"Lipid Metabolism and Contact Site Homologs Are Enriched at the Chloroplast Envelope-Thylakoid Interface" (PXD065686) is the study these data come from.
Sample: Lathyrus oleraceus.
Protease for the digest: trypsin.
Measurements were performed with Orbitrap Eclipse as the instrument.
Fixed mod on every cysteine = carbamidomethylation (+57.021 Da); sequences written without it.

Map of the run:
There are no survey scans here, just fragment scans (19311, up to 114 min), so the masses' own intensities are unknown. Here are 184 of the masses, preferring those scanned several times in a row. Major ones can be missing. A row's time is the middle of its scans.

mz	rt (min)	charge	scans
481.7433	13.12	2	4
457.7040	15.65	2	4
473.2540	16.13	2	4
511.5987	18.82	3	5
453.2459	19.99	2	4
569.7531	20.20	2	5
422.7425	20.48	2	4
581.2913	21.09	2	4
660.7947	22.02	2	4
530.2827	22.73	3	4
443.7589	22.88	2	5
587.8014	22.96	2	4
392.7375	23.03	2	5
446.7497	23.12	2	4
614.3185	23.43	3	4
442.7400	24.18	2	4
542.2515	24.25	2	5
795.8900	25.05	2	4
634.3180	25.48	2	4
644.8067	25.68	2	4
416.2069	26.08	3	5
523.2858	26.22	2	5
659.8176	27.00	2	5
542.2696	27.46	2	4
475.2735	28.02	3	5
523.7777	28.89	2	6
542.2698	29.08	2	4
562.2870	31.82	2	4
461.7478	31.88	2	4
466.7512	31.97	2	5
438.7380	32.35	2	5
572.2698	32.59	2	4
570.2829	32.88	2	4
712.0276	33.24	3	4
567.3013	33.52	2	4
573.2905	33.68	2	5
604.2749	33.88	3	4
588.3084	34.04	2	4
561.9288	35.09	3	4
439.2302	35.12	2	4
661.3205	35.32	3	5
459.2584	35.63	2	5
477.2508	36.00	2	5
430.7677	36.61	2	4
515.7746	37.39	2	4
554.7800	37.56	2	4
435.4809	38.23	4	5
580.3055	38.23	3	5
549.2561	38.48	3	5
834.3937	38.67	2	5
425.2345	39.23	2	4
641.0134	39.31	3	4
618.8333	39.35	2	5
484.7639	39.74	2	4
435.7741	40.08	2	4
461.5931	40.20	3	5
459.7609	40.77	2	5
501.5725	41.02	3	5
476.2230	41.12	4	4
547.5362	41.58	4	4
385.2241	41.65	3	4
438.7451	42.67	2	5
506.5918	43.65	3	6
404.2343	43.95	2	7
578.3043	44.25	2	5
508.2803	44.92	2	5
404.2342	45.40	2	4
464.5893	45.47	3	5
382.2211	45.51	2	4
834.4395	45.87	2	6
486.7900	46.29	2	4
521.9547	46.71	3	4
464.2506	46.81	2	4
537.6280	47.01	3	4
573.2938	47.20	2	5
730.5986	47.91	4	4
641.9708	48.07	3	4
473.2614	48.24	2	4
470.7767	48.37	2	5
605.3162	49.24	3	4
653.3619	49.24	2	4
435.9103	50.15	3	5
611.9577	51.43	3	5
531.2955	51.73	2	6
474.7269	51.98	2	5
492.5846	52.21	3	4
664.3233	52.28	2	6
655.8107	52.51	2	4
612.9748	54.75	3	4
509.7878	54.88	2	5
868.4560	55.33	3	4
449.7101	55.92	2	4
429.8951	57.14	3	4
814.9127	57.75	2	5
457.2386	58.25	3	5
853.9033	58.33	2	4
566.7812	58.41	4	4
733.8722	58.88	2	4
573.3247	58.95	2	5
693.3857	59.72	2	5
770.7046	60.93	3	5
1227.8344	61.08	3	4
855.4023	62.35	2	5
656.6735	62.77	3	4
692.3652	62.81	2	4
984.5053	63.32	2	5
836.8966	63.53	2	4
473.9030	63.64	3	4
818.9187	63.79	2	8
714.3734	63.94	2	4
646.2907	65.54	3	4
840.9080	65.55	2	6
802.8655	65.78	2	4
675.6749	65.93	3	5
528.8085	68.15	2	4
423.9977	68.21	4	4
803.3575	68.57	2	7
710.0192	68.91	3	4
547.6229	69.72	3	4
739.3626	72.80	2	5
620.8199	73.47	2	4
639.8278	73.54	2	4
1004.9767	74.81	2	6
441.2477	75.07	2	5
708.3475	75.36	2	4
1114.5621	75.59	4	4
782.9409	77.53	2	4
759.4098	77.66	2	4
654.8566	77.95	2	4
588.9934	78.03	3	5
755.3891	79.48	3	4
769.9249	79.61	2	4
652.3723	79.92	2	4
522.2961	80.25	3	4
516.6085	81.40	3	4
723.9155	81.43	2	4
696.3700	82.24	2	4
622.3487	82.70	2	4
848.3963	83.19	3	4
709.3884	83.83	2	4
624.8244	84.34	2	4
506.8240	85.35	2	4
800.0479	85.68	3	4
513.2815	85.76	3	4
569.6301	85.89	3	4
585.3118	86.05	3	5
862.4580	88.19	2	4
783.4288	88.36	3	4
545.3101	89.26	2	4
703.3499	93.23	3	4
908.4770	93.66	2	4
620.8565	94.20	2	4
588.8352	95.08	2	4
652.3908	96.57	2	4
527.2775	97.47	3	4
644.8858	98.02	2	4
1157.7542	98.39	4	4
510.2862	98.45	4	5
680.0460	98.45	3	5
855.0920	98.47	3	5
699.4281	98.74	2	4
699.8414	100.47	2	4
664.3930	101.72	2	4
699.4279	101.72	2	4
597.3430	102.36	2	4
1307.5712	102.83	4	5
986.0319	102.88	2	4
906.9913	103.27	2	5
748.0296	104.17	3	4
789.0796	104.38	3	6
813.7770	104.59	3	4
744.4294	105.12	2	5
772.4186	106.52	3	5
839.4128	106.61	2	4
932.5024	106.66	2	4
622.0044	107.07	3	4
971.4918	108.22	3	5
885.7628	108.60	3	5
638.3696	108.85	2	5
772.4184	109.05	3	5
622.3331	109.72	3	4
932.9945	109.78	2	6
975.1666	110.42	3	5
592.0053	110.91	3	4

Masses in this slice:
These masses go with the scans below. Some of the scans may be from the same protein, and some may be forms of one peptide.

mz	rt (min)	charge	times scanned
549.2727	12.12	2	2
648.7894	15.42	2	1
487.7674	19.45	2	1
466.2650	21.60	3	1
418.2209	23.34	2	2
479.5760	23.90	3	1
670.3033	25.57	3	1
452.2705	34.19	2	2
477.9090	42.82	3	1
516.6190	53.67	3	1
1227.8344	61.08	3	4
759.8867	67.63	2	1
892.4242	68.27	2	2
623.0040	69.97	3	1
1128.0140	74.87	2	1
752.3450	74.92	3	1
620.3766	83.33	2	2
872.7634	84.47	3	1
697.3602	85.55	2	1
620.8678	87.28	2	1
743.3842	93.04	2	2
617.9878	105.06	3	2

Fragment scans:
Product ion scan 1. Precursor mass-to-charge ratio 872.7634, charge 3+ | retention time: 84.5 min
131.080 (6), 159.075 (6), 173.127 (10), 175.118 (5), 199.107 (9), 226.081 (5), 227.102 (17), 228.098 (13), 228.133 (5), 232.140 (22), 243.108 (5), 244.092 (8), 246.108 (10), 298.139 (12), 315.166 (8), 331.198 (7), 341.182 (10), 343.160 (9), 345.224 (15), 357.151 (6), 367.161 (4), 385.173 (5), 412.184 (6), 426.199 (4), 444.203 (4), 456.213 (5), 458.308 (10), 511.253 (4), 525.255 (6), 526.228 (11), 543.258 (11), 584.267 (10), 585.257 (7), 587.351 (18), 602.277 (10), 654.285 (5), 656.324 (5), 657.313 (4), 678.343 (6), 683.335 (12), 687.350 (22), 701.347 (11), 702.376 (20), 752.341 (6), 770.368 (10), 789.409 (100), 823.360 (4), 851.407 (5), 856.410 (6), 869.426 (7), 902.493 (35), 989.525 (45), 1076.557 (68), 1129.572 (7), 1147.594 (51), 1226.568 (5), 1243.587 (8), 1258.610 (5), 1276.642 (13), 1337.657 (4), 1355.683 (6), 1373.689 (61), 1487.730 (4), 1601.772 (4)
Suggested sequence: SASINEVSVQNNPEASSISDEILGR
Confidence: 99%
Source protein: ABC transporter B member 26 (KIW84_023056, A0A9D4YC04)
Peaks accounted for: 175.12: y1 +R | 232.14: y2 +G | 345.22: y3 +L | 458.31: y4 +I | 587.35: y5 +E | 702.38: y6 +D | 789.41: y7 +S | 902.49: y8 +I | 989.53: y9 +S | 1076.56: y10 +S | 1147.59: y11 +A | 1276.64: y12 +E | 1373.69: y13 +P | 687.35: y13²⁺ | 1487.73: y14 +N | 1601.77: y15 +N | 159.08: b2 +SA | 246.11: b3 +S | 602.28: b6 +INE | 701.35: b7 +V | 1243.59: b12 | 1129.57: y11-H2O | 1355.68: y13-H2O | 678.34: y13-H2O²⁺ | 856.41: y16-H2O²⁺ | 228.10: b3-H2O | 341.18: b4-H2O | 456.21: b5-NH3 | 584.27: b6-H2O | 585.26: b6-NH3 | 683.34: b7-H2O | 770.37: b8-H2O | 1226.57: b12-NH3 | 131.08: a2 | 199.11: internal-PE-CO | 226.08: internal-NE-H2O | 227.10: internal-PE | 228.13: internal-IN | 243.11: internal-QN | 244.09: internal-NE | 298.14: internal-PEA | 315.17: internal-SIN | 343.16: internal-NEV | 357.15: internal-QNN | 385.17: internal-PEAS | 412.18: internal-NPEA

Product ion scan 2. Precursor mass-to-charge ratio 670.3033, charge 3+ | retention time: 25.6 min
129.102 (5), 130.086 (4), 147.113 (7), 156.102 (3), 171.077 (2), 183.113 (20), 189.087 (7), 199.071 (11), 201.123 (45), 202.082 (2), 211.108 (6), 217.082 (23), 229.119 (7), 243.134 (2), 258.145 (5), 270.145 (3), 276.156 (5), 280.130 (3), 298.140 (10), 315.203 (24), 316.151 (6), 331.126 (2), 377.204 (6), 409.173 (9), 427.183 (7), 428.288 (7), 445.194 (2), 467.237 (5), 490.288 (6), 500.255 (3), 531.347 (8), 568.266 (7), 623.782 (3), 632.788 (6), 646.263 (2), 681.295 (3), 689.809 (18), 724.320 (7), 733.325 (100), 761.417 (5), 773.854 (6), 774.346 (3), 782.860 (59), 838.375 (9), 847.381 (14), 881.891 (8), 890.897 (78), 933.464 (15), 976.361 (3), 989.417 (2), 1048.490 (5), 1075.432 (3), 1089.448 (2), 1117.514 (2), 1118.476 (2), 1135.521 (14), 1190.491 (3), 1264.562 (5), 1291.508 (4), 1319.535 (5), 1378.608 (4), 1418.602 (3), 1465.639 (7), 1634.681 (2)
Suggested sequence: EVSEVSNESDGDRDLTEK
Confidence: 99%
Source protein: K(+) efflux antiporter 2 (KIW84_033671, A0A9D4XWH9)
Peaks accounted for: 147.11: y1 +K | 276.16: y2 +E | 377.20: y3 +T | 490.29: y4 +L | 761.42: y6 +RD | 933.46: y8 +GD | 467.24: y8²⁺ | 1048.49: y9 +D | 1135.52: y10 +S | 568.27: y10²⁺ | 1264.56: y11 +E | 632.79: y11²⁺ | 1378.61: y12 +N | 689.81: y12²⁺ | 1465.64: y13 +S | 733.33: y13²⁺ | 782.86: y14²⁺ +V | 847.38: y15²⁺ +E | 890.90: y16²⁺ +S | 229.12: b2 +EV | 316.15: b3 +S | 445.19: b4 +E | 129.10: y1-H2O | 130.09: y1-NH3 | 258.15: y2-H2O | 1117.51: y10-H2O | 623.78: y11-H2O²⁺ | 681.30: y12-NH3²⁺ | 724.32: y13-H2O²⁺ | 773.85: y14-H2O²⁺ | 774.35: y14-NH3²⁺ | 838.38: y15-H2O²⁺ | 881.89: y16-H2O²⁺ | 211.11: b2-H2O | 298.14: b3-H2O | 427.18: b4-H2O | 201.12: a2 | 189.09: internal-SE-CO | 199.07: internal-SE-H2O | 202.08: internal-SN | 217.08: internal-SE | 331.13: internal-SNE

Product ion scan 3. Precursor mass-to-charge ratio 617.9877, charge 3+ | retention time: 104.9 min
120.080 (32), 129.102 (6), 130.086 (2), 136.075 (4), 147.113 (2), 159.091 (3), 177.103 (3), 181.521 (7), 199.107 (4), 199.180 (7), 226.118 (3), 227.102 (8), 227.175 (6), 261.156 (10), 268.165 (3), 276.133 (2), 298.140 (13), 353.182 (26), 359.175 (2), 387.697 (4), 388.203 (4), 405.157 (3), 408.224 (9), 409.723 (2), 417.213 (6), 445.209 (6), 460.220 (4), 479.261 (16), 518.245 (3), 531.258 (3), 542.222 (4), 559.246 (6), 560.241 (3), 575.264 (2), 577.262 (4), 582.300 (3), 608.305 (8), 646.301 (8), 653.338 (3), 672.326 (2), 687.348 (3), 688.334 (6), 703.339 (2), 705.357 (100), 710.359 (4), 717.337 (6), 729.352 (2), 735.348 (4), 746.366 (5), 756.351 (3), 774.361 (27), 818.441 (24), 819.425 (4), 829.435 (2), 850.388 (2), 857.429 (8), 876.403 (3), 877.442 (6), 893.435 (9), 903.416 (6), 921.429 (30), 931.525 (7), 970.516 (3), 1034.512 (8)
Suggested sequence: WAM(ox)LGAAGFIIPEAFNK
Confidence: 98%
Source protein: Chlorophyll a-b binding protein, chloroplastic (KIW84_013191, A0A9D5GXR9)
Peaks accounted for: 147.11: y1 +K | 261.16: y2 +N | 408.22: y3 +F | 479.26: y4 +A | 608.31: y5 +E | 705.36: y6 +P | 353.18: y6²⁺ | 818.44: y7 +I | 409.72: y7²⁺ | 931.53: y8 +I | 405.16: b3 +WAM(ox) | 518.25: b4 +L | 575.26: b5 +G | 646.30: b6 +A | 717.34: b7 +A | 774.36: b8 +G | 921.43: b9 +F | 1034.51: b10 +I | 129.10: y1-H2O | 130.09: y1-NH3 | 687.35: y6-H2O | 688.33: y6-NH3 | 582.30: b6-CH4SO | 653.34: b7-CH4SO | 710.36: b8-CH4SO | 756.35: b8-H2O | 857.43: b9-CH4SO | 903.42: b9-H2O | 970.52: b10-CH4SO | 746.37: a8 | 893.44: a9 | 199.11: internal-PE-CO | 199.18: internal-II-CO | 227.10: internal-PE | 227.18: internal-II | 276.13: internal-AGF | 298.14: internal-PEA | 445.21: internal-PEAF | 120.08: F immonium | 159.09: W immonium

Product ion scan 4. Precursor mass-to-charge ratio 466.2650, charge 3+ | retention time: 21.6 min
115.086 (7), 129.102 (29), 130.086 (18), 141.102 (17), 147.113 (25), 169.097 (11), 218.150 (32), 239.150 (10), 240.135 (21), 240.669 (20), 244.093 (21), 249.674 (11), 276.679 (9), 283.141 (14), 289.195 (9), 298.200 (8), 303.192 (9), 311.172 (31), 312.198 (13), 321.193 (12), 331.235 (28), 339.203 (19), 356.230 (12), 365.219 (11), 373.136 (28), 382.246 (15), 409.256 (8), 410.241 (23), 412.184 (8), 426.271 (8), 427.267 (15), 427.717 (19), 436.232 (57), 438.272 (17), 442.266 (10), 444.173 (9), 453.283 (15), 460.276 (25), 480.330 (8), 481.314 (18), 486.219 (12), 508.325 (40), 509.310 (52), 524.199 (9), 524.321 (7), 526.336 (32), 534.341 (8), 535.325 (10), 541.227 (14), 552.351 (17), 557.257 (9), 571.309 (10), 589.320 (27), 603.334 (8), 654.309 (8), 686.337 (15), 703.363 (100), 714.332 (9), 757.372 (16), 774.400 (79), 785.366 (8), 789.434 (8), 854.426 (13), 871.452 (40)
Suggested sequence: QKVVAPANEELAK
Confidence: 90%
Alternative assignments: QKVAVPANEELAK 10%
Two adjacent residues could be the other way round.
Source protein: Chlorophyll a-b binding protein, chloroplastic (KIW84_013191, A0A9D5GXR9)
Peaks accounted for under the best match: 147.11: y1 +K | 218.15: y2 +A | 331.24: y3 +L | 460.28: y4 +E | 589.32: y5 +E | 703.36: y6 +N | 774.40: y7 +A | 871.45: y8 +P | 436.23: y8²⁺ | 356.23: b3 +QKV | 526.34: b5 +VA | 312.20: b6²⁺ +P | 129.10: y1-H2O | 130.09: y1-NH3 | 442.27: y4-H2O | 571.31: y5-H2O | 686.34: y6-NH3 | 757.37: y7-NH3 | 854.43: y8-NH3 | 427.72: y8-NH3²⁺ | 239.15: b2-H2O | 240.14: b2-NH3 | 339.20: b3-NH3 | 438.27: b4-NH3 | 508.33: b5-H2O | 509.31: b5-NH3 | 303.19: b6-H2O²⁺ | 141.10: internal-AP-CO | 169.10: internal-AP | 244.09: internal-NE | 283.14: internal-PAN | 373.14: internal-NEE | 412.18: internal-PANE | 444.17: internal-ANEE | 486.22: internal-NEEL | 541.23: internal-PANEE | 654.31: internal-PANEEL

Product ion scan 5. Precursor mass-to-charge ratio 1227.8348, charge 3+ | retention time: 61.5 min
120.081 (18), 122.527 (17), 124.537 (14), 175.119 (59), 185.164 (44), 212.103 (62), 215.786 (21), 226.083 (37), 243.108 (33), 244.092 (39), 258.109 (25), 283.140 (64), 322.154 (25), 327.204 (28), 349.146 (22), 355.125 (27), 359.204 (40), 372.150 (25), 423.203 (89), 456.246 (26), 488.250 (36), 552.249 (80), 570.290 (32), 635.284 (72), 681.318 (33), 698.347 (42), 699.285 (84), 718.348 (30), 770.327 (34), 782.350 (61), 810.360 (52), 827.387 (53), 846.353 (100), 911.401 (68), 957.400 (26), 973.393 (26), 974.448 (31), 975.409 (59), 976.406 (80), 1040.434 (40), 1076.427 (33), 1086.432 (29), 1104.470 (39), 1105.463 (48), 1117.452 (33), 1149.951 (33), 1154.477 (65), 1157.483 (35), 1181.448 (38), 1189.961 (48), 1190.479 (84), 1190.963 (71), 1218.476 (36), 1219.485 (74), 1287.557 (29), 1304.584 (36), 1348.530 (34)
Suggested sequence: unidentified

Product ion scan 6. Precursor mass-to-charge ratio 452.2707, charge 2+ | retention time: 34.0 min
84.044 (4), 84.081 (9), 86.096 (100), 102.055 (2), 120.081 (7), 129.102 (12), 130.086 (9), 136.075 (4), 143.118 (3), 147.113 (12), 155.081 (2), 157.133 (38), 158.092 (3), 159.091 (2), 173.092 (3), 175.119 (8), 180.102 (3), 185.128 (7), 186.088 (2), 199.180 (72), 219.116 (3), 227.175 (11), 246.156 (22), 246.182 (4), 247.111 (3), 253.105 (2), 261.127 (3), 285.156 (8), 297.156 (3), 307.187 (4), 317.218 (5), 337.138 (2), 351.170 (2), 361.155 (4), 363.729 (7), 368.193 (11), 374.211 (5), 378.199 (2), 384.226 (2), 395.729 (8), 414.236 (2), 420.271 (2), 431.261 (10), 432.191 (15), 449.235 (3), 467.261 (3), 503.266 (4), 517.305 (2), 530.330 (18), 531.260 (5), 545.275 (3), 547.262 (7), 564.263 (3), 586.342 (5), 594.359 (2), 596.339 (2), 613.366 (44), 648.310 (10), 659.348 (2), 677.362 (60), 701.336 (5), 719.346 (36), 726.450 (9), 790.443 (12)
Suggested sequence: LIM(ox)VNAVK
Confidence: 99%
Source protein: Ethanolamine-phosphate cytidylyltransferase (KIW84_033847, A0A9D4XZ43)
Peaks accounted for: 147.11: y1 +K | 246.18: y2 +V | 317.22: y3 +A | 431.26: y4 +N | 530.33: y5 +V | 677.36: y6 +M(ox) | 790.44: y7 +I | 395.73: y7²⁺ | 227.18: b2 +LI | 374.21: b3 +M(ox) | 129.10: y1-H2O | 130.09: y1-NH3 | 414.24: y4-NH3 | 613.37: y6-CH4SO | 726.45: y7-CH4SO | 363.73: y7-CH4SO²⁺ | 594.36: b6-CH4SO | 199.18: a2 | 420.27: precursor-CH4SO²⁺ | 158.09: internal-NA-CO | 186.09: internal-NA | 219.12: internal-M(ox)V-CO | 247.11: internal-M(ox)V | 261.13: internal-IM(ox) | 285.16: internal-VNA | 361.16: internal-M(ox)VN | 384.23: internal-VNAV | 432.19: internal-M(ox)VNA | 84.08: K-NH3 immonium | 86.10: L/I immonium

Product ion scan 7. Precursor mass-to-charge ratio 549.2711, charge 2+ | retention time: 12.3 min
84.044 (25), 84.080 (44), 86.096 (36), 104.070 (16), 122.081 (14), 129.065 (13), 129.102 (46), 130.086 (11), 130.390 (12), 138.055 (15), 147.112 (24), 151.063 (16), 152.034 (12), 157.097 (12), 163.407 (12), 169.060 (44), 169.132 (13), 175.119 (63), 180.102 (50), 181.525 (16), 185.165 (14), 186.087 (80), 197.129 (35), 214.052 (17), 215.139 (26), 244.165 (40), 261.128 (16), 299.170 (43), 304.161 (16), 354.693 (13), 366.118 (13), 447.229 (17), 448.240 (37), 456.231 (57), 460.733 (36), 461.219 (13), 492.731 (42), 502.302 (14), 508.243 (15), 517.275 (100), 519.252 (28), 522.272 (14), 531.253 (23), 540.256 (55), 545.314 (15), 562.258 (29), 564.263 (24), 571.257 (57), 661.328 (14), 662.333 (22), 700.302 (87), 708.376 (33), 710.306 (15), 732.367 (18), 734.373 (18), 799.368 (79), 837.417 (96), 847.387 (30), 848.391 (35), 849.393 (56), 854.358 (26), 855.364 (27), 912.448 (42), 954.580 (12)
Suggested sequence: GQIVEN(deam)GSHR
Confidence: 99%
Source protein: ABC transporter B member 26 (KIW84_023056, A0A9D4YC04)
Peaks accounted for: 175.12: y1 +R | 456.23: y4 +GSH | 571.26: y5 +N(deam) | 700.30: y6 +E | 799.37: y7 +V | 912.45: y8 +I | 186.09: b2 +GQ | 299.17: b3 +I | 169.06: b2-NH3 | 84.04: E-H2O immonium | 86.10: L/I immonium

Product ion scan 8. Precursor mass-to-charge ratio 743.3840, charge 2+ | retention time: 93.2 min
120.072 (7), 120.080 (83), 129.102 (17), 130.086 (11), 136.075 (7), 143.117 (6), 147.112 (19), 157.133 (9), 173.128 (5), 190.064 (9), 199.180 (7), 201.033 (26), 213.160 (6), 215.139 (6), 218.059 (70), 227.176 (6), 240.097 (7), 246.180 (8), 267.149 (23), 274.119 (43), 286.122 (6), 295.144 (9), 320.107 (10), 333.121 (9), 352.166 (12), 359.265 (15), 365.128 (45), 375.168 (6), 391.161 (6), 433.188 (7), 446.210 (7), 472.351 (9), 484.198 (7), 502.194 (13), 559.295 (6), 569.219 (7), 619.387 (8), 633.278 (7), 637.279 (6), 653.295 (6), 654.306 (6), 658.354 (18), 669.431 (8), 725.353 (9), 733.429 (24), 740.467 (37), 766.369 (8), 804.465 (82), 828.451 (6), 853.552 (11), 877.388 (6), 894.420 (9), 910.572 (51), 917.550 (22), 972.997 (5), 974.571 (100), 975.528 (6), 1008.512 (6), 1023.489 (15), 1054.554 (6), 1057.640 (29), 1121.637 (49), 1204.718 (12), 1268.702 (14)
Suggested sequence: GCFFGIANM(ox)ILVK
Confidence: 99%
Source protein: ABC transporter B member 26 (KIW84_023056, A0A9D4YC04)
Peaks accounted for: 147.11: y1 +K | 246.18: y2 +V | 359.27: y3 +L | 472.35: y4 +I | 619.39: y5 +M(ox) | 733.43: y6 +N | 804.47: y7 +A | 917.55: y8 +I | 974.57: y9 +G | 1121.64: y10 +F | 1268.70: y11 +F | 218.06: b2 +GC | 365.13: b3 +F | 569.22: b5 +FG | 129.10: y1-H2O | 130.09: y1-NH3 | 669.43: y6-CH4SO | 740.47: y7-CH4SO | 853.55: y8-CH4SO | 910.57: y9-CH4SO | 1057.64: y10-CH4SO | 190.06: a2 | 199.18: internal-IL-CO | 213.16: internal-LV | 227.18: internal-IL | 267.15: internal-FF-CO | 295.14: internal-FF | 333.12: internal-ANM(ox) | 352.17: internal-FFG | 375.17: internal-NM(ox)I | 446.21: internal-IANM(ox) | 120.08: F immonium

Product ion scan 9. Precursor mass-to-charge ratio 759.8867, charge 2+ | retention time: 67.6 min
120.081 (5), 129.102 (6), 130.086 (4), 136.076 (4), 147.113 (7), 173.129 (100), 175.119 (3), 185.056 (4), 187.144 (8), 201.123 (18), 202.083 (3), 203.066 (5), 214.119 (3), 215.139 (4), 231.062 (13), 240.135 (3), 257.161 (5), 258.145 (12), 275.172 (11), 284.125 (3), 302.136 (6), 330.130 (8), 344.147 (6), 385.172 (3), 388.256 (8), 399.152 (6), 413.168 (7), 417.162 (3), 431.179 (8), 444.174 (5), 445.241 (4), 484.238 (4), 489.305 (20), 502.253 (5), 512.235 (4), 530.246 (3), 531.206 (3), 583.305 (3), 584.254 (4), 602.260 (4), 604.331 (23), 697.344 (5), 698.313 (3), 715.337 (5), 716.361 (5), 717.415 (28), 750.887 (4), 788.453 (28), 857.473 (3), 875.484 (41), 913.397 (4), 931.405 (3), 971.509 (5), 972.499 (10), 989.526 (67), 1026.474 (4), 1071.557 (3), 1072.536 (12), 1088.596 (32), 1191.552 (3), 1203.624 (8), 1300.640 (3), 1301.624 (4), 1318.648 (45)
Suggested sequence: SLN(deam)DVNSALDTIQK
Confidence: 99%
Source protein: K(+) efflux antiporter 2 (KIW84_033671, A0A9D4XWH9)
Peaks accounted for: 147.11: y1 +K | 275.17: y2 +Q | 388.26: y3 +I | 489.31: y4 +T | 604.33: y5 +D | 717.42: y6 +L | 788.45: y7 +A | 875.48: y8 +S | 989.53: y9 +N | 1088.60: y10 +V | 1203.62: y11 +D | 1318.65: y12 +N(deam) | 201.12: b2 +SL | 431.18: b4 +N(deam)D | 530.25: b5 +V | 129.10: y1-H2O | 130.09: y1-NH3 | 257.16: y2-H2O | 258.15: y2-NH3 | 857.47: y8-H2O | 971.51: y9-H2O | 972.50: y9-NH3 | 1300.64: y12-H2O | 1301.62: y12-NH3 | 413.17: b4-H2O | 512.24: b5-H2O | 173.13: a2 | 502.25: a5 | 750.89: precursor-H2O²⁺ | 187.14: internal-TI-CO | 202.08: internal-NS | 203.07: internal-N(deam)D-CO | 214.12: internal-VN | 215.14: internal-TI | 231.06: internal-N(deam)D | 330.13: internal-N(deam)DV | 344.15: internal-LN(deam)D | 444.17: internal-N(deam)DVN

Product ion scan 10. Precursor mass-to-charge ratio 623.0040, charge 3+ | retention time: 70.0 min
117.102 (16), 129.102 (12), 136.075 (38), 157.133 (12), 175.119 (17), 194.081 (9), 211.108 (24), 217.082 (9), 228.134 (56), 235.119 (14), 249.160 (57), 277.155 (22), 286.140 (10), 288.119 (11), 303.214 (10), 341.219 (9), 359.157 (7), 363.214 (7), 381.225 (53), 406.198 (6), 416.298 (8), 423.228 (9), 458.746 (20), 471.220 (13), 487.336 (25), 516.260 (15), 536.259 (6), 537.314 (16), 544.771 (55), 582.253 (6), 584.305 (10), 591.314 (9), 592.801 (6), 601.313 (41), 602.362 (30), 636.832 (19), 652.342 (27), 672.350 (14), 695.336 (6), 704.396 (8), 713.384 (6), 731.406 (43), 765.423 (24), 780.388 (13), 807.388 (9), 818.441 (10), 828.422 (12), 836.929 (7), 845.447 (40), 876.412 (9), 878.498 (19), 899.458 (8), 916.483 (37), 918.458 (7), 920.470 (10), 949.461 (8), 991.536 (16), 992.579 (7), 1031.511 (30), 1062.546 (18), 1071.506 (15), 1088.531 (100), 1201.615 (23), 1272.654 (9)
Suggested sequence: LYEPTSGQILIDGVPHK
Confidence: 99%
Source protein: ABC transporter B member 26 (KIW84_023056, A0A9D4YC04)
Peaks accounted for: 381.23: y3 +PHK | 537.31: y5 +GV | 652.34: y6 +D | 765.42: y7 +I | 731.41: y14²⁺ | 277.16: b2 +LY | 406.20: b3 +E | 876.41: b8 | 129.10: y1-H2O | 363.21: y3-H2O | 249.16: a2 | 286.14: internal-PTS | 471.22: internal-PTSGQ | 584.31: internal-PTSGQI | 136.08: Y immonium
Probably mixed in: VQLADKYLSEAALGDANEDAIKR (4+), giving 175.12: y1 | 228.13: b2 | 303.21: y2 | 341.22: b3 | 416.30: y3 | 487.34: y4 | 602.36: y5 | 818.44: b7 | 845.45: y7 | 916.48: y8 | 1031.51: y9 | 1088.53: y10 | 1201.62: y11 | 1272.65: y12

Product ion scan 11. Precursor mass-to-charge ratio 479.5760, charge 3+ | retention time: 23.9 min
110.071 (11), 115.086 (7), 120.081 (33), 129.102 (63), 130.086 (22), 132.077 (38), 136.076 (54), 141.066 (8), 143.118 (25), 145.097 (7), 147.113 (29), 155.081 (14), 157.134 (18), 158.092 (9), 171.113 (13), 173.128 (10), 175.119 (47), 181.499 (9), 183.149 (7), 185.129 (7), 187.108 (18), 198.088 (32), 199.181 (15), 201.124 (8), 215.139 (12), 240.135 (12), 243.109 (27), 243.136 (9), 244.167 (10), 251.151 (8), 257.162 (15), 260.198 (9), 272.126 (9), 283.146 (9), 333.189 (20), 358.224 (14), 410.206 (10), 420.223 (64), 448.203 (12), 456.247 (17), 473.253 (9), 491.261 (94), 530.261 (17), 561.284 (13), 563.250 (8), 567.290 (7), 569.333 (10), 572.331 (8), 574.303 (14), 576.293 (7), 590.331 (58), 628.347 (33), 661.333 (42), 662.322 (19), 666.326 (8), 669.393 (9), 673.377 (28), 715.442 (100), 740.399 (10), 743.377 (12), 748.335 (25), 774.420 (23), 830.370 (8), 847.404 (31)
Suggested sequence: GQKFDDGVVASGTR
Confidence: 90%
Source protein: Ethanolamine-phosphate cytidylyltransferase (KIW84_033847, A0A9D4XZ43)
Peaks accounted for: 175.12: y1 +R | 333.19: y3 +GT | 420.22: y4 +S | 491.26: y5 +A | 590.33: y6 +V | 748.34: b7 | 847.40: b8 +V | 473.25: y5-H2O | 830.37: b8-NH3 | 158.09: a2 | 272.13: internal-DGV | 120.08: F immonium

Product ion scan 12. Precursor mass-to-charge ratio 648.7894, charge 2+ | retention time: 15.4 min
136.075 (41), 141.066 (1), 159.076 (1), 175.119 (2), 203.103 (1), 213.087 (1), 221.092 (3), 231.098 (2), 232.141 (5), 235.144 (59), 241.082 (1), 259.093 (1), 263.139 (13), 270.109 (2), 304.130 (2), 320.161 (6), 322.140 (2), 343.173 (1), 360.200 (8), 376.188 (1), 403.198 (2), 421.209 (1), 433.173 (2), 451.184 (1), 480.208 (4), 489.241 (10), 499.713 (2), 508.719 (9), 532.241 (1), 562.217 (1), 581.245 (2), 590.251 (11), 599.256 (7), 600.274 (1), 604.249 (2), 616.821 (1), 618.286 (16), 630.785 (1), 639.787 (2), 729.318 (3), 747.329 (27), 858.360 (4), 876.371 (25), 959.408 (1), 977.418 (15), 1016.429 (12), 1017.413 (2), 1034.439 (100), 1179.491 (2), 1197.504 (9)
Suggested sequence: VYGTEEEEQGR
Confidence: 99%
Source protein: ABC transporter B member 26 (KIW84_023056, A0A9D4YC04)
Peaks accounted for: 175.12: y1 +R | 232.14: y2 +G | 360.20: y3 +Q | 489.24: y4 +E | 618.29: y5 +E | 747.33: y6 +E | 876.37: y7 +E | 977.42: y8 +T | 1034.44: y9 +G | 1197.50: y10 +Y | 599.26: y10²⁺ | 263.14: b2 +VY | 320.16: b3 +G | 421.21: b4 +T | 343.17: y3-NH3 | 600.27: y5-H2O | 729.32: y6-H2O | 858.36: y7-H2O | 959.41: y8-H2O | 480.21: y8-H2O²⁺ | 1016.43: y9-H2O | 1017.41: y9-NH3 | 508.72: y9-H2O²⁺ | 1179.49: y10-H2O | 590.25: y10-H2O²⁺ | 403.20: b4-H2O | 532.24: b5-H2O | 235.14: a2 | 639.79: precursor-H2O²⁺ | 141.07: internal-GT-H2O | 159.08: internal-GT | 203.10: internal-TE-CO | 213.09: internal-TE-H2O | 221.09: internal-YG | 231.10: internal-TE | 241.08: internal-EE-H2O | 259.09: internal-EE | 304.13: internal-YGT-H2O | 322.14: internal-YGT | 451.18: internal-YGTE | 136.08: Y immonium

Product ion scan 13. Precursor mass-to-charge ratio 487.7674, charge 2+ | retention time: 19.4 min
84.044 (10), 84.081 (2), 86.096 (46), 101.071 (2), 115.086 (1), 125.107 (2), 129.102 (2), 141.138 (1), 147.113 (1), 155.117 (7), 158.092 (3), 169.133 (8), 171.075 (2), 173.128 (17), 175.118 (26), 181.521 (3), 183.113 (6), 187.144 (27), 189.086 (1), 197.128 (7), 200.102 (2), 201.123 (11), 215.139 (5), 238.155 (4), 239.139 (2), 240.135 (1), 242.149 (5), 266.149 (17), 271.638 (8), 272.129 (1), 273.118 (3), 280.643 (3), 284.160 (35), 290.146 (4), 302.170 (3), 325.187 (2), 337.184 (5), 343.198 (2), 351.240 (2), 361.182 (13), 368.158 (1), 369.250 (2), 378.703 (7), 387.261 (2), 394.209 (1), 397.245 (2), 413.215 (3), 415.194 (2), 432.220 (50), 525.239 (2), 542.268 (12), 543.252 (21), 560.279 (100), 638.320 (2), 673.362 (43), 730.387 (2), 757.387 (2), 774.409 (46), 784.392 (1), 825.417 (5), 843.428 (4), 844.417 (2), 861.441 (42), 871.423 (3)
Suggested sequence: LSTIQAADR
Confidence: 99%
Source protein: ABC transporter B member 26 (KIW84_023056, A0A9D4YC04)
Peaks accounted for: 175.12: y1 +R | 290.15: y2 +D | 361.18: y3 +A | 432.22: y4 +A | 560.28: y5 +Q | 280.64: y5²⁺ | 673.36: y6 +I | 337.18: y6²⁺ | 774.41: y7 +T | 861.44: y8 +S | 201.12: b2 +LS | 302.17: b3 +T | 158.09: y1-NH3 | 273.12: y2-NH3 | 415.19: y4-NH3 | 542.27: y5-H2O | 543.25: y5-NH3 | 271.64: y5-H2O²⁺ | 272.13: y5-NH3²⁺ | 757.39: y7-NH3 | 378.70: y7-H2O²⁺ | 843.43: y8-H2O | 844.42: y8-NH3 | 183.11: b2-H2O | 284.16: b3-H2O | 397.25: b4-H2O | 173.13: a2 | 171.08: internal-ST-H2O | 187.14: internal-TI-CO | 189.09: internal-ST | 197.13: internal-TI-H2O | 200.10: internal-QA | 215.14: internal-TI | 242.15: internal-IQ | 325.19: internal-TIQ-H2O | 343.20: internal-TIQ | 84.04: Q-NH3 immonium | 86.10: L/I immonium | 101.07: Q immonium

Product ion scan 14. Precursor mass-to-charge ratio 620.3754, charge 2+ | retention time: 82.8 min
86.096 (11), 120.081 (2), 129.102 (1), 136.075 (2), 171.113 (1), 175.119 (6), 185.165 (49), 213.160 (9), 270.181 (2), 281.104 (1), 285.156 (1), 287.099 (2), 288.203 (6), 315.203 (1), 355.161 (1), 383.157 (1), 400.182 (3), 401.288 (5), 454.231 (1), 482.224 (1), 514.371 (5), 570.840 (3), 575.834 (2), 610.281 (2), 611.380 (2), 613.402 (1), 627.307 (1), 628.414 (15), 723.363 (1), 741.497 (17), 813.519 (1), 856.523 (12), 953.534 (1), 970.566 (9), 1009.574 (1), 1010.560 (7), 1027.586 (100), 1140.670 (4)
Suggested sequence: VIGNDLNLILR
Confidence: 99%
Source protein: ABC transporter B member 26 (KIW84_023056, A0A9D4YC04)
Peaks accounted for: 175.12: y1 +R | 288.20: y2 +L | 401.29: y3 +I | 514.37: y4 +L | 628.41: y5 +N | 741.50: y6 +L | 856.52: y7 +D | 970.57: y8 +N | 1027.59: y9 +G | 1140.67: y10 +I | 570.84: y10²⁺ | 213.16: b2 +VI | 270.18: b3 +G | 953.53: y8-NH3 | 1009.57: y9-H2O | 1010.56: y9-NH3 | 482.22: b5-NH3 | 185.17: a2 | 171.11: internal-IG | 285.16: internal-IGN | 287.10: internal-GND | 400.18: internal-IGND | 86.10: L/I immonium

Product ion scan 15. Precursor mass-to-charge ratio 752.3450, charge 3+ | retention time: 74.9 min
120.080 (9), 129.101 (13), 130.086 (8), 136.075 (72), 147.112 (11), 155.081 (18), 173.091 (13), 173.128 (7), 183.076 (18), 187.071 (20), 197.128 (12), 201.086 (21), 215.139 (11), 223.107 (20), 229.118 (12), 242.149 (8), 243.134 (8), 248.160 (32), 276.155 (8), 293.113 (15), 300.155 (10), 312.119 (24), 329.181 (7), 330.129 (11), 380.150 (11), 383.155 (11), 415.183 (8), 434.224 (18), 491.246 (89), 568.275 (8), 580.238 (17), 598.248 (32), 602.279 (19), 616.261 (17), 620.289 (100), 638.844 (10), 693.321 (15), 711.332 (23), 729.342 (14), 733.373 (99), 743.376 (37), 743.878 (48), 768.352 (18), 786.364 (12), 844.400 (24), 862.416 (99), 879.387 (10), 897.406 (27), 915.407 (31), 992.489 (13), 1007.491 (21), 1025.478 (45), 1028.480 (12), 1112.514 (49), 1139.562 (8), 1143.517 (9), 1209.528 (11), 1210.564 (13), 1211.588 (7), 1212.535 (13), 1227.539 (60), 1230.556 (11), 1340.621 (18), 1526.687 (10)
Suggested sequence: EAEAGGTLGELDSYEIEGGETK
Confidence: 99%
Source protein: ATP synthase subunit gamma, mitochondrial (KIW84_040333, A0A9D4X9X4)
Peaks accounted for: 147.11: y1 +K | 248.16: y2 +T | 434.22: y4 +GE | 491.25: y5 +G | 620.29: y6 +E | 733.37: y7 +I | 862.42: y8 +E | 1025.48: y9 +Y | 1112.51: y10 +S | 1227.54: y11 +D | 1340.62: y12 +L | 1526.69: y14 +GE | 201.09: b2 +EA | 330.13: b3 +E | 616.26: b7 | 729.34: b8 +L | 786.36: b9 +G | 915.41: b10 +E | 1143.52: b12 +LD | 1230.56: b13 +S | 129.10: y1-H2O | 130.09: y1-NH3 | 602.28: y6-H2O | 844.40: y8-H2O | 1209.53: y11-H2O | 183.08: b2-H2O | 312.12: b3-H2O | 383.16: b4-H2O | 598.25: b7-H2O | 711.33: b8-H2O | 768.35: b9-H2O | 1212.54: b13-H2O | 173.09: a2 | 187.07: internal-GE | 197.13: internal-TL-H2O | 215.14: internal-TL | 229.12: internal-LD | 243.13: internal-EL | 293.11: internal-YE | 300.16: internal-LGE | 329.18: internal-GGTL | 415.18: internal-GELD | 136.08: Y immonium

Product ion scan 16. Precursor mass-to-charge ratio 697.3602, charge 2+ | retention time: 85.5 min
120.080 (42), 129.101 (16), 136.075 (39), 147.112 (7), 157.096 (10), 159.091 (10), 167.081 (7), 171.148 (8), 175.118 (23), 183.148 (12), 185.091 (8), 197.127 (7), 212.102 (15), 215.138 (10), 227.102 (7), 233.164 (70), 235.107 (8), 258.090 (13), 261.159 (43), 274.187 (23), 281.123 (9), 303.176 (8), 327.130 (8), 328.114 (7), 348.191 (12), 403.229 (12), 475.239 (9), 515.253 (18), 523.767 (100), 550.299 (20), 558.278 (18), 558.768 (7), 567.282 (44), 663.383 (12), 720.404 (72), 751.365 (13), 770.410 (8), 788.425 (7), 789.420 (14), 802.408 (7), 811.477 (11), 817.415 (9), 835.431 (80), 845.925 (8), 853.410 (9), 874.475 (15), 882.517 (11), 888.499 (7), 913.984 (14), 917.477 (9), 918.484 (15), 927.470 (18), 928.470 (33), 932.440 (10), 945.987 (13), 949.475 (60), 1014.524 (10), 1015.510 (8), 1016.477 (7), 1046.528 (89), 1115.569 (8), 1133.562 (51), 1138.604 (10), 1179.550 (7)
Suggested sequence: LFSPNN(deam)GLFEVR
Confidence: 99%
Source protein: DUF2470 domain-containing protein (KIW84_076826, A0A9D4ZZY9)
Peaks accounted for: 175.12: y1 +R | 274.19: y2 +V | 403.23: y3 +E | 550.30: y4 +F | 663.38: y5 +L | 720.40: y6 +G | 835.43: y7 +N(deam) | 949.48: y8 +N | 475.24: y8²⁺ | 1046.53: y9 +P | 523.77: y9²⁺ | 1133.56: y10 +S | 567.28: y10²⁺ | 261.16: b2 +LF | 348.19: b3 +S | 817.42: y7-H2O | 932.44: y8-NH3 | 515.25: y9-NH3²⁺ | 558.28: y10-H2O²⁺ | 558.77: y10-NH3²⁺ | 233.16: a2 | 157.10: internal-SP-CO | 167.08: internal-SP-H2O | 185.09: internal-SP | 212.10: internal-PN | 235.11: internal-FS | 327.13: internal-PNN(deam) | 120.08: F immonium

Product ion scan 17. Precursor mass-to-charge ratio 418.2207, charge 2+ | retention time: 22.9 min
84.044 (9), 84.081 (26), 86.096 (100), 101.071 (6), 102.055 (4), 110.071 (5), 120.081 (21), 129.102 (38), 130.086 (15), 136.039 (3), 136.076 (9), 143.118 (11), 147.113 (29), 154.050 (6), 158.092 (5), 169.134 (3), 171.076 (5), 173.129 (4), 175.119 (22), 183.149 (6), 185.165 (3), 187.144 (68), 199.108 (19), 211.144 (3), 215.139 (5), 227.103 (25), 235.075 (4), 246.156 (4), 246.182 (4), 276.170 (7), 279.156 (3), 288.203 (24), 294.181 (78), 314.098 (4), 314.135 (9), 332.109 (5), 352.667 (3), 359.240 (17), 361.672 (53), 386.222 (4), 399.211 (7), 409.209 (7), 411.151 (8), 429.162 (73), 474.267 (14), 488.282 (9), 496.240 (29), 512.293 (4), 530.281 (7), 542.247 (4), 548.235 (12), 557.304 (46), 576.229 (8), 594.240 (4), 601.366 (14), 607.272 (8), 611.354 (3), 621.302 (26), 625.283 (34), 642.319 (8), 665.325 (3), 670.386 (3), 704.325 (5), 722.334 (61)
Suggested sequence: TIM(ox)DLAR
Confidence: 99%
Source protein: DUF2470 domain-containing protein (KIW84_076826, A0A9D4ZZY9)
Peaks accounted for: 175.12: y1 +R | 246.16: y2 +A | 359.24: y3 +L | 474.27: y4 +D | 621.30: y5 +M(ox) | 215.14: b2 +TI | 158.09: y1-NH3 | 557.30: y5-CH4SO | 670.39: y6-CH4SO | 187.14: a2 | 386.22: precursor-CH4SO²⁺ | 86.10: L/I immonium
Probably mixed in: IPESDFK (2+), giving 147.11: y1 | 211.14: b2 | 294.18: y2 | 409.21: y3 | 496.24: y4 | 542.25: b5 | 625.28: y5 | 722.33: y6

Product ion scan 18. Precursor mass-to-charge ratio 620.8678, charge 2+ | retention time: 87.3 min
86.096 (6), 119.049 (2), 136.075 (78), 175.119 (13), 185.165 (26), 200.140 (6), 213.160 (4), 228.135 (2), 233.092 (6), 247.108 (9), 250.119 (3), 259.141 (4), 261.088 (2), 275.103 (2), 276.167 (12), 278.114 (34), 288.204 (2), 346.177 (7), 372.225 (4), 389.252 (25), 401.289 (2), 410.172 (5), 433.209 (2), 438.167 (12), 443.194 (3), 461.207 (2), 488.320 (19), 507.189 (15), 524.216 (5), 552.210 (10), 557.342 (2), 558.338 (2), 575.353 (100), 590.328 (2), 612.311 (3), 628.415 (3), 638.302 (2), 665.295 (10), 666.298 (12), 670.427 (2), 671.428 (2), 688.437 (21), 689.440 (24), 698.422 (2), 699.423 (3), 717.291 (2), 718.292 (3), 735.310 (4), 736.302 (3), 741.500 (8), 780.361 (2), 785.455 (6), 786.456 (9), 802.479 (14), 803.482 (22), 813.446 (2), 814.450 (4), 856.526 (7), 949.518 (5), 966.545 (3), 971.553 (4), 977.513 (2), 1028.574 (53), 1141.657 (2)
Compared with scan 14, the neutral mass is about 0.98 Da heavier. Shared peaks include that scan's b2, y1, y2, y3, y5, y6 and y7. Moved by the same mass: that scan's y8 to 971.55, y9 to 1028.57, y10 to 1141.66.
Suggested sequence: VIGN(deam)DLNLILR
Confidence: 99%
Source protein: ABC transporter B member 26 (KIW84_023056, A0A9D4YC04)
Peaks accounted for: 175.12: y1 +R | 288.20: y2 +L | 401.29: y3 +I | 628.42: y5 +NL | 741.50: y6 +L | 856.53: y7 +D | 971.55: y8 +N(deam) | 1028.57: y9 +G | 1141.66: y10 +I | 213.16: b2 +VI | 185.17: a2 | 86.10: L/I immonium

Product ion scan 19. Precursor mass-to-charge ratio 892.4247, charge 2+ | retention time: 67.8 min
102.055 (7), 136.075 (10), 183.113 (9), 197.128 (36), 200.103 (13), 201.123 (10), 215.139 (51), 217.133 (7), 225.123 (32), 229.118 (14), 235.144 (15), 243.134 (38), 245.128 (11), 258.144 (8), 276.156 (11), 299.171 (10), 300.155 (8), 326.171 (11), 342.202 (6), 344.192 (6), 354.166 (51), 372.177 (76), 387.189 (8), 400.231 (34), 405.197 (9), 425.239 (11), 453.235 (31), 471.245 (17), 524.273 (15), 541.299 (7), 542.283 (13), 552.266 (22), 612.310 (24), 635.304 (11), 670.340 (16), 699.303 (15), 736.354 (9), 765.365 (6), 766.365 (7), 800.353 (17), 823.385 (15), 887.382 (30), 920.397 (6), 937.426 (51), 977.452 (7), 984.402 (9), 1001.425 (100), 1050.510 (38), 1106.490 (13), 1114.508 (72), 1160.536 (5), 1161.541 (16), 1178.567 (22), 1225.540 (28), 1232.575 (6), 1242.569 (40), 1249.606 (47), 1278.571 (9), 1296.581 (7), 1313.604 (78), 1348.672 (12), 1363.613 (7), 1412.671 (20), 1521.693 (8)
Suggested sequence: ELEVAQINSTM(ox)FEEK
Confidence: 99%
Source protein: K(+) efflux antiporter 2 (KIW84_033671, A0A9D4XWH9)
Peaks accounted for: 276.16: y2 +EK | 405.20: y3 +E | 552.27: y4 +F | 699.30: y5 +M(ox) | 800.35: y6 +T | 887.38: y7 +S | 1001.43: y8 +N | 1114.51: y9 +I | 1242.57: y10 +Q | 1313.60: y11 +A | 1412.67: y12 +V | 243.13: b2 +EL | 372.18: b3 +E | 471.25: b4 +V | 542.28: b5 +A | 670.34: b6 +Q | 1232.58: b11 | 258.14: y2-H2O | 387.19: y3-H2O | 635.30: y5-CH4SO | 736.35: y6-CH4SO | 823.39: y7-CH4SO | 937.43: y8-CH4SO | 984.40: y8-NH3 | 1050.51: y9-CH4SO | 1178.57: y10-CH4SO | 1225.54: y10-NH3 | 1249.61: y11-CH4SO | 1296.58: y11-NH3 | 1348.67: y12-CH4SO | 225.12: b2-H2O | 354.17: b3-H2O | 453.24: b4-H2O | 524.27: b5-H2O | 102.06: a1 | 215.14: a2 | 200.10: internal-AQ | 201.12: internal-EV-CO | 229.12: internal-EV | 299.17: internal-VAQ | 300.16: internal-EVA | 342.20: internal-LEV

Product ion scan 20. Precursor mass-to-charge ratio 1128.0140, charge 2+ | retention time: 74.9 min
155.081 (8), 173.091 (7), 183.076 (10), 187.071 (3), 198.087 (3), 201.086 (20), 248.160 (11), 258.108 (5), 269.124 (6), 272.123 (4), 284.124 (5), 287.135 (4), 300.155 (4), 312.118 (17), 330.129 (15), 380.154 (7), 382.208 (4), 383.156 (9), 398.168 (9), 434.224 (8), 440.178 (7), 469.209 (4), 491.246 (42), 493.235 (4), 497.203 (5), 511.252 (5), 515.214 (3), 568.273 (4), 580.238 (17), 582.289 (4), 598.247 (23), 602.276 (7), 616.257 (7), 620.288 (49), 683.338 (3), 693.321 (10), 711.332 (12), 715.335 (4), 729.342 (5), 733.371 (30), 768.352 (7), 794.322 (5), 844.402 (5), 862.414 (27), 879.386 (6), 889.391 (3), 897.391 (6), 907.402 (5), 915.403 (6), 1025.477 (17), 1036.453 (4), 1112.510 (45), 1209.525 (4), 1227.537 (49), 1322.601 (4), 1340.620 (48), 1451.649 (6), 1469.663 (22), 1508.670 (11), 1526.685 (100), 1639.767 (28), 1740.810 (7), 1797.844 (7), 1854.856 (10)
Same neutral mass as scan 15, in a different charge state and at about the same time. The peaks in common include that scan's y6, y7, y8, y9, y10, y11, y12 and y14.
Suggested sequence: EAEAGGTLGELDSYEIEGGETK
Confidence: 99%
Source protein: ATP synthase subunit gamma, mitochondrial (KIW84_040333, A0A9D4X9X4)
Peaks accounted for: 248.16: y2 +TK | 434.22: y4 +GE | 491.25: y5 +G | 620.29: y6 +E | 733.37: y7 +I | 862.41: y8 +E | 1025.48: y9 +Y | 1112.51: y10 +S | 1227.54: y11 +D | 1340.62: y12 +L | 1469.66: y13 +E | 1526.69: y14 +G | 1639.77: y15 +L | 1740.81: y16 +T | 1797.84: y17 +G | 1854.86: y18 +G | 201.09: b2 +EA | 330.13: b3 +E | 515.21: b6 +AGG | 616.26: b7 +T | 729.34: b8 +L | 915.40: b10 +GE | 602.28: y6-H2O | 844.40: y8-H2O | 1209.53: y11-H2O | 1322.60: y12-H2O | 1451.65: y13-H2O | 1508.67: y14-H2O | 183.08: b2-H2O | 312.12: b3-H2O | 383.16: b4-H2O | 440.18: b5-H2O | 497.20: b6-H2O | 598.25: b7-H2O | 711.33: b8-H2O | 768.35: b9-H2O | 897.39: b10-H2O | 173.09: a2 | 187.07: internal-GE | 258.11: internal-EAG | 272.12: internal-AEA | 287.14: internal-AGGT | 300.16: internal-LGE

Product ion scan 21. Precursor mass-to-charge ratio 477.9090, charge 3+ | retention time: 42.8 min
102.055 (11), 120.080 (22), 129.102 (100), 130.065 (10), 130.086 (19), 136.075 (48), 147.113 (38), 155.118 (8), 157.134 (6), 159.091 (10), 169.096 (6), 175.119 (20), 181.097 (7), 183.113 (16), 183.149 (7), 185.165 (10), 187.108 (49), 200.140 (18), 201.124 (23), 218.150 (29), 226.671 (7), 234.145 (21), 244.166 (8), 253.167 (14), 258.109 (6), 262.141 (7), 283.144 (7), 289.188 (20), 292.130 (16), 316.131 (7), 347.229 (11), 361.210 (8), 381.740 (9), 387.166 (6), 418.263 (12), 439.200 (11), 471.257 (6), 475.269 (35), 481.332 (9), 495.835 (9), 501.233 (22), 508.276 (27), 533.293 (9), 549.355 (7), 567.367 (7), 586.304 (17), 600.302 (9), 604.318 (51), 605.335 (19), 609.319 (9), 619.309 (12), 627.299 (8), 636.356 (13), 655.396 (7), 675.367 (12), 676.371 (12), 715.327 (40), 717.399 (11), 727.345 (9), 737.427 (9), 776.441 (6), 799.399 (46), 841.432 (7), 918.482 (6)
Suggested sequence: DVKQEDIEWAAK
Confidence: 99%
Source protein: ABC transporter B member 26 (KIW84_023056, A0A9D4YC04)
Peaks accounted for: 147.11: y1 +K | 218.15: y2 +A | 289.19: y3 +A | 475.27: y4 +W | 604.32: y5 +E | 717.40: y6 +I | 609.32: y10²⁺ | 471.26: b4 | 600.30: b5 +E | 715.33: b6 +D | 129.10: y1-H2O | 130.09: y1-NH3 | 200.14: y2-H2O | 201.12: y2-NH3 | 586.30: y5-H2O | 187.11: a2 | 387.17: internal-EWA | 501.23: internal-KQED | 102.06: E immonium | 159.09: W immonium

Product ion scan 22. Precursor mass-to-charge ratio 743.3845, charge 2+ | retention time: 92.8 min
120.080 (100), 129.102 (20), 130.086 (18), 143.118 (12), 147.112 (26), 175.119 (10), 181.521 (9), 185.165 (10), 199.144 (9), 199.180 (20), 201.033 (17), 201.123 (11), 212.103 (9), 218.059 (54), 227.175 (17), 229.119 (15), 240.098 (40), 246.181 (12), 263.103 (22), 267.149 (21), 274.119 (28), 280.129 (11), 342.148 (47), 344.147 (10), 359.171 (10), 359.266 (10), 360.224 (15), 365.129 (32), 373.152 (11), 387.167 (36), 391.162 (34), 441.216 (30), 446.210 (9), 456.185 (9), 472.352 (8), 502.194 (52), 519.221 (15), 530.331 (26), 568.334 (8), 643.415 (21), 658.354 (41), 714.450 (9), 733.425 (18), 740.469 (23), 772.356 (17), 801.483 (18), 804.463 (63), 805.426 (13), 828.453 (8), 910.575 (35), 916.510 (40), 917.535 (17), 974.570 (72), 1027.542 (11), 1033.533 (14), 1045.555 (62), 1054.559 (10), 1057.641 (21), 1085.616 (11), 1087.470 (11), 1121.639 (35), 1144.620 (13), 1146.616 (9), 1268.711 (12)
Same precursor as scan 8 and at about the same time. Recurring here: that scan's y3, y4, y6, y7, y8, y9, y10 and y11.
Suggested sequence: GCFFGIANM(ox)ILVK
Confidence: 99%
Source protein: ABC transporter B member 26 (KIW84_023056, A0A9D4YC04)
Peaks accounted for: 147.11: y1 +K | 246.18: y2 +V | 359.27: y3 +L | 472.35: y4 +I | 733.43: y6 +NM(ox) | 804.46: y7 +A | 917.54: y8 +I | 974.57: y9 +G | 1121.64: y10 +F | 1268.71: y11 +F | 218.06: b2 +GC | 365.13: b3 +F | 129.10: y1-H2O | 130.09: y1-NH3 | 740.47: y7-CH4SO | 910.58: y9-CH4SO | 1057.64: y10-CH4SO | 446.21: internal-IANM(ox) | 120.08: F immonium

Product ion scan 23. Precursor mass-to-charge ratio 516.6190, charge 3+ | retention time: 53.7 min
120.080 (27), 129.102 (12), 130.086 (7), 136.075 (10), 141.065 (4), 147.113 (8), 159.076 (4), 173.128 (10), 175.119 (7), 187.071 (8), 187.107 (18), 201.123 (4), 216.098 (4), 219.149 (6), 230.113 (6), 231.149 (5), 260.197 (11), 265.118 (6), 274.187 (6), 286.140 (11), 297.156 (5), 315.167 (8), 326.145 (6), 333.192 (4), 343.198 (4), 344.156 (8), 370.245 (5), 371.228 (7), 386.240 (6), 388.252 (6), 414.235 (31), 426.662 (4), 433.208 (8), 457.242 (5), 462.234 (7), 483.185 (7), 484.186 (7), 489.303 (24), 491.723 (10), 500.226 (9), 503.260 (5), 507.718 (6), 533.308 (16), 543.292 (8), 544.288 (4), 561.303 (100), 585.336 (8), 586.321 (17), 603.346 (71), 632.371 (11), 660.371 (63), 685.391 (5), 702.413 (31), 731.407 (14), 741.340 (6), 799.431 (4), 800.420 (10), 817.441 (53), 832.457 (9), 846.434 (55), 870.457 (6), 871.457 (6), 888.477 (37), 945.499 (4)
Suggested sequence: KGEVFVADVNTQLK
Confidence: 99%
Source protein: Mitochondrial porin (KIW84_011940, A0A9D5BGC6)
Peaks accounted for: 147.11: y1 +K | 260.20: y2 +L | 388.25: y3 +Q | 489.30: y4 +T | 603.35: y5 +N | 702.41: y6 +V | 817.44: y7 +D | 888.48: y8 +A | 315.17: b3 +KGE | 414.24: b4 +V | 561.30: b5 +F | 660.37: b6 +V | 731.41: b7 +A | 846.43: b8 +D | 945.50: b9 +V | 129.10: y1-H2O | 130.09: y1-NH3 | 370.25: y3-H2O | 371.23: y3-NH3 | 585.34: y5-H2O | 586.32: y5-NH3 | 685.39: y6-NH3 | 343.20: y6-NH3²⁺ | 799.43: y7-H2O | 800.42: y7-NH3 | 871.46: y8-NH3 | 297.16: b3-H2O | 543.29: b5-H2O | 386.24: a4 | 533.31: a5 | 632.37: a6 | 159.08: internal-GE-CO | 187.07: internal-GE | 216.10: internal-NT | 230.11: internal-TQ | 286.14: internal-GEV | 326.15: internal-NTQ-H2O | 344.16: internal-NTQ | 433.21: internal-GEVF | 457.24: internal-NTQL | 120.08: F immonium

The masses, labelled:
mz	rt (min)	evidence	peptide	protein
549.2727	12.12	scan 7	GQIVEN(deam)GSHR	ABC transporter B member 26 (A0A9D4YC04)
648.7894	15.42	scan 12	VYGTEEEEQGR	ABC transporter B member 26 (A0A9D4YC04)
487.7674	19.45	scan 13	LSTIQAADR	ABC transporter B member 26 (A0A9D4YC04)
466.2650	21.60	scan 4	QKVVAPANEELAK	Chlorophyll a-b binding protein, chloroplastic (A0A9D5GXR9)
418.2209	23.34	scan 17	TIM(ox)DLAR	DUF2470 domain-containing protein (A0A9D4ZZY9)
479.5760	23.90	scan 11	GQKFDDGVVASGTR	Ethanolamine-phosphate cytidylyltransferase (A0A9D4XZ43)
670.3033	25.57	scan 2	EVSEVSNESDGDRDLTEK	K(+) efflux antiporter 2 (A0A9D4XWH9)
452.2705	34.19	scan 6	LIM(ox)VNAVK	Ethanolamine-phosphate cytidylyltransferase (A0A9D4XZ43)
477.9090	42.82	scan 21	DVKQEDIEWAAK	ABC transporter B member 26 (A0A9D4YC04)
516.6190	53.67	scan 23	KGEVFVADVNTQLK	Mitochondrial porin (A0A9D5BGC6)
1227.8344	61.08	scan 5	unknown	-
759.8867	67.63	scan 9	SLN(deam)DVNSALDTIQK	K(+) efflux antiporter 2 (A0A9D4XWH9)
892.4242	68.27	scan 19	ELEVAQINSTM(ox)FEEK	K(+) efflux antiporter 2 (A0A9D4XWH9)
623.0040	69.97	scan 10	LYEPTSGQILIDGVPHK	ABC transporter B member 26 (A0A9D4YC04)
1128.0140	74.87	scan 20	EAEAGGTLGELDSYEIEGGETK	ATP synthase subunit gamma, mitochondrial (A0A9D4X9X4)
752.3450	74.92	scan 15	EAEAGGTLGELDSYEIEGGETK	ATP synthase subunit gamma, mitochondrial (A0A9D4X9X4)
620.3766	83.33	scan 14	VIGNDLNLILR	ABC transporter B member 26 (A0A9D4YC04)
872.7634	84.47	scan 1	SASINEVSVQNNPEASSISDEILGR	ABC transporter B member 26 (A0A9D4YC04)
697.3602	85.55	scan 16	LFSPNN(deam)GLFEVR	DUF2470 domain-containing protein (A0A9D4ZZY9)
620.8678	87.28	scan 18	VIGN(deam)DLNLILR	ABC transporter B member 26 (A0A9D4YC04)
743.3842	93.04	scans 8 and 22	GCFFGIANM(ox)ILVK	ABC transporter B member 26 (A0A9D4YC04)
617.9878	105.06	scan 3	WAM(ox)LGAAGFIIPEAFNK	Chlorophyll a-b binding protein, chloroplastic (A0A9D5GXR9)

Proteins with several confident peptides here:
- Scans 1, 7, 8, 10, 12, 13, 14, 18, 21 and 22: 8 peptides of ABC transporter B member 26 (KIW84_023056, A0A9D4YC04). These scans cover residues 60-84, 195-207, 247-257, 328-338, 504-520, 556-567, 653-661 and 668-677 of its 737 residues.
- Scans 2, 9 and 19: 3 peptides of K(+) efflux antiporter 2 (KIW84_033671, A0A9D4XWH9). These scans cover residues 176-190, 208-221 and 259-276 of its 1199 residues.
- Scans 3 and 4: 2 peptides of Chlorophyll a-b binding protein, chloroplastic (KIW84_013191, A0A9D5GXR9). These scans cover residues 57-69 and 128-144 of its 288 residues.
- Scans 6 and 11: 2 peptides of Ethanolamine-phosphate cytidylyltransferase (KIW84_033847, A0A9D4XZ43). These scans cover residues 109-116 and 216-229 of its 420 residues.
- Scans 16 and 17: 2 peptides of DUF2470 domain-containing protein (KIW84_076826, A0A9D4ZZY9). These scans cover residues 64-70 and 254-265 of its 312 residues.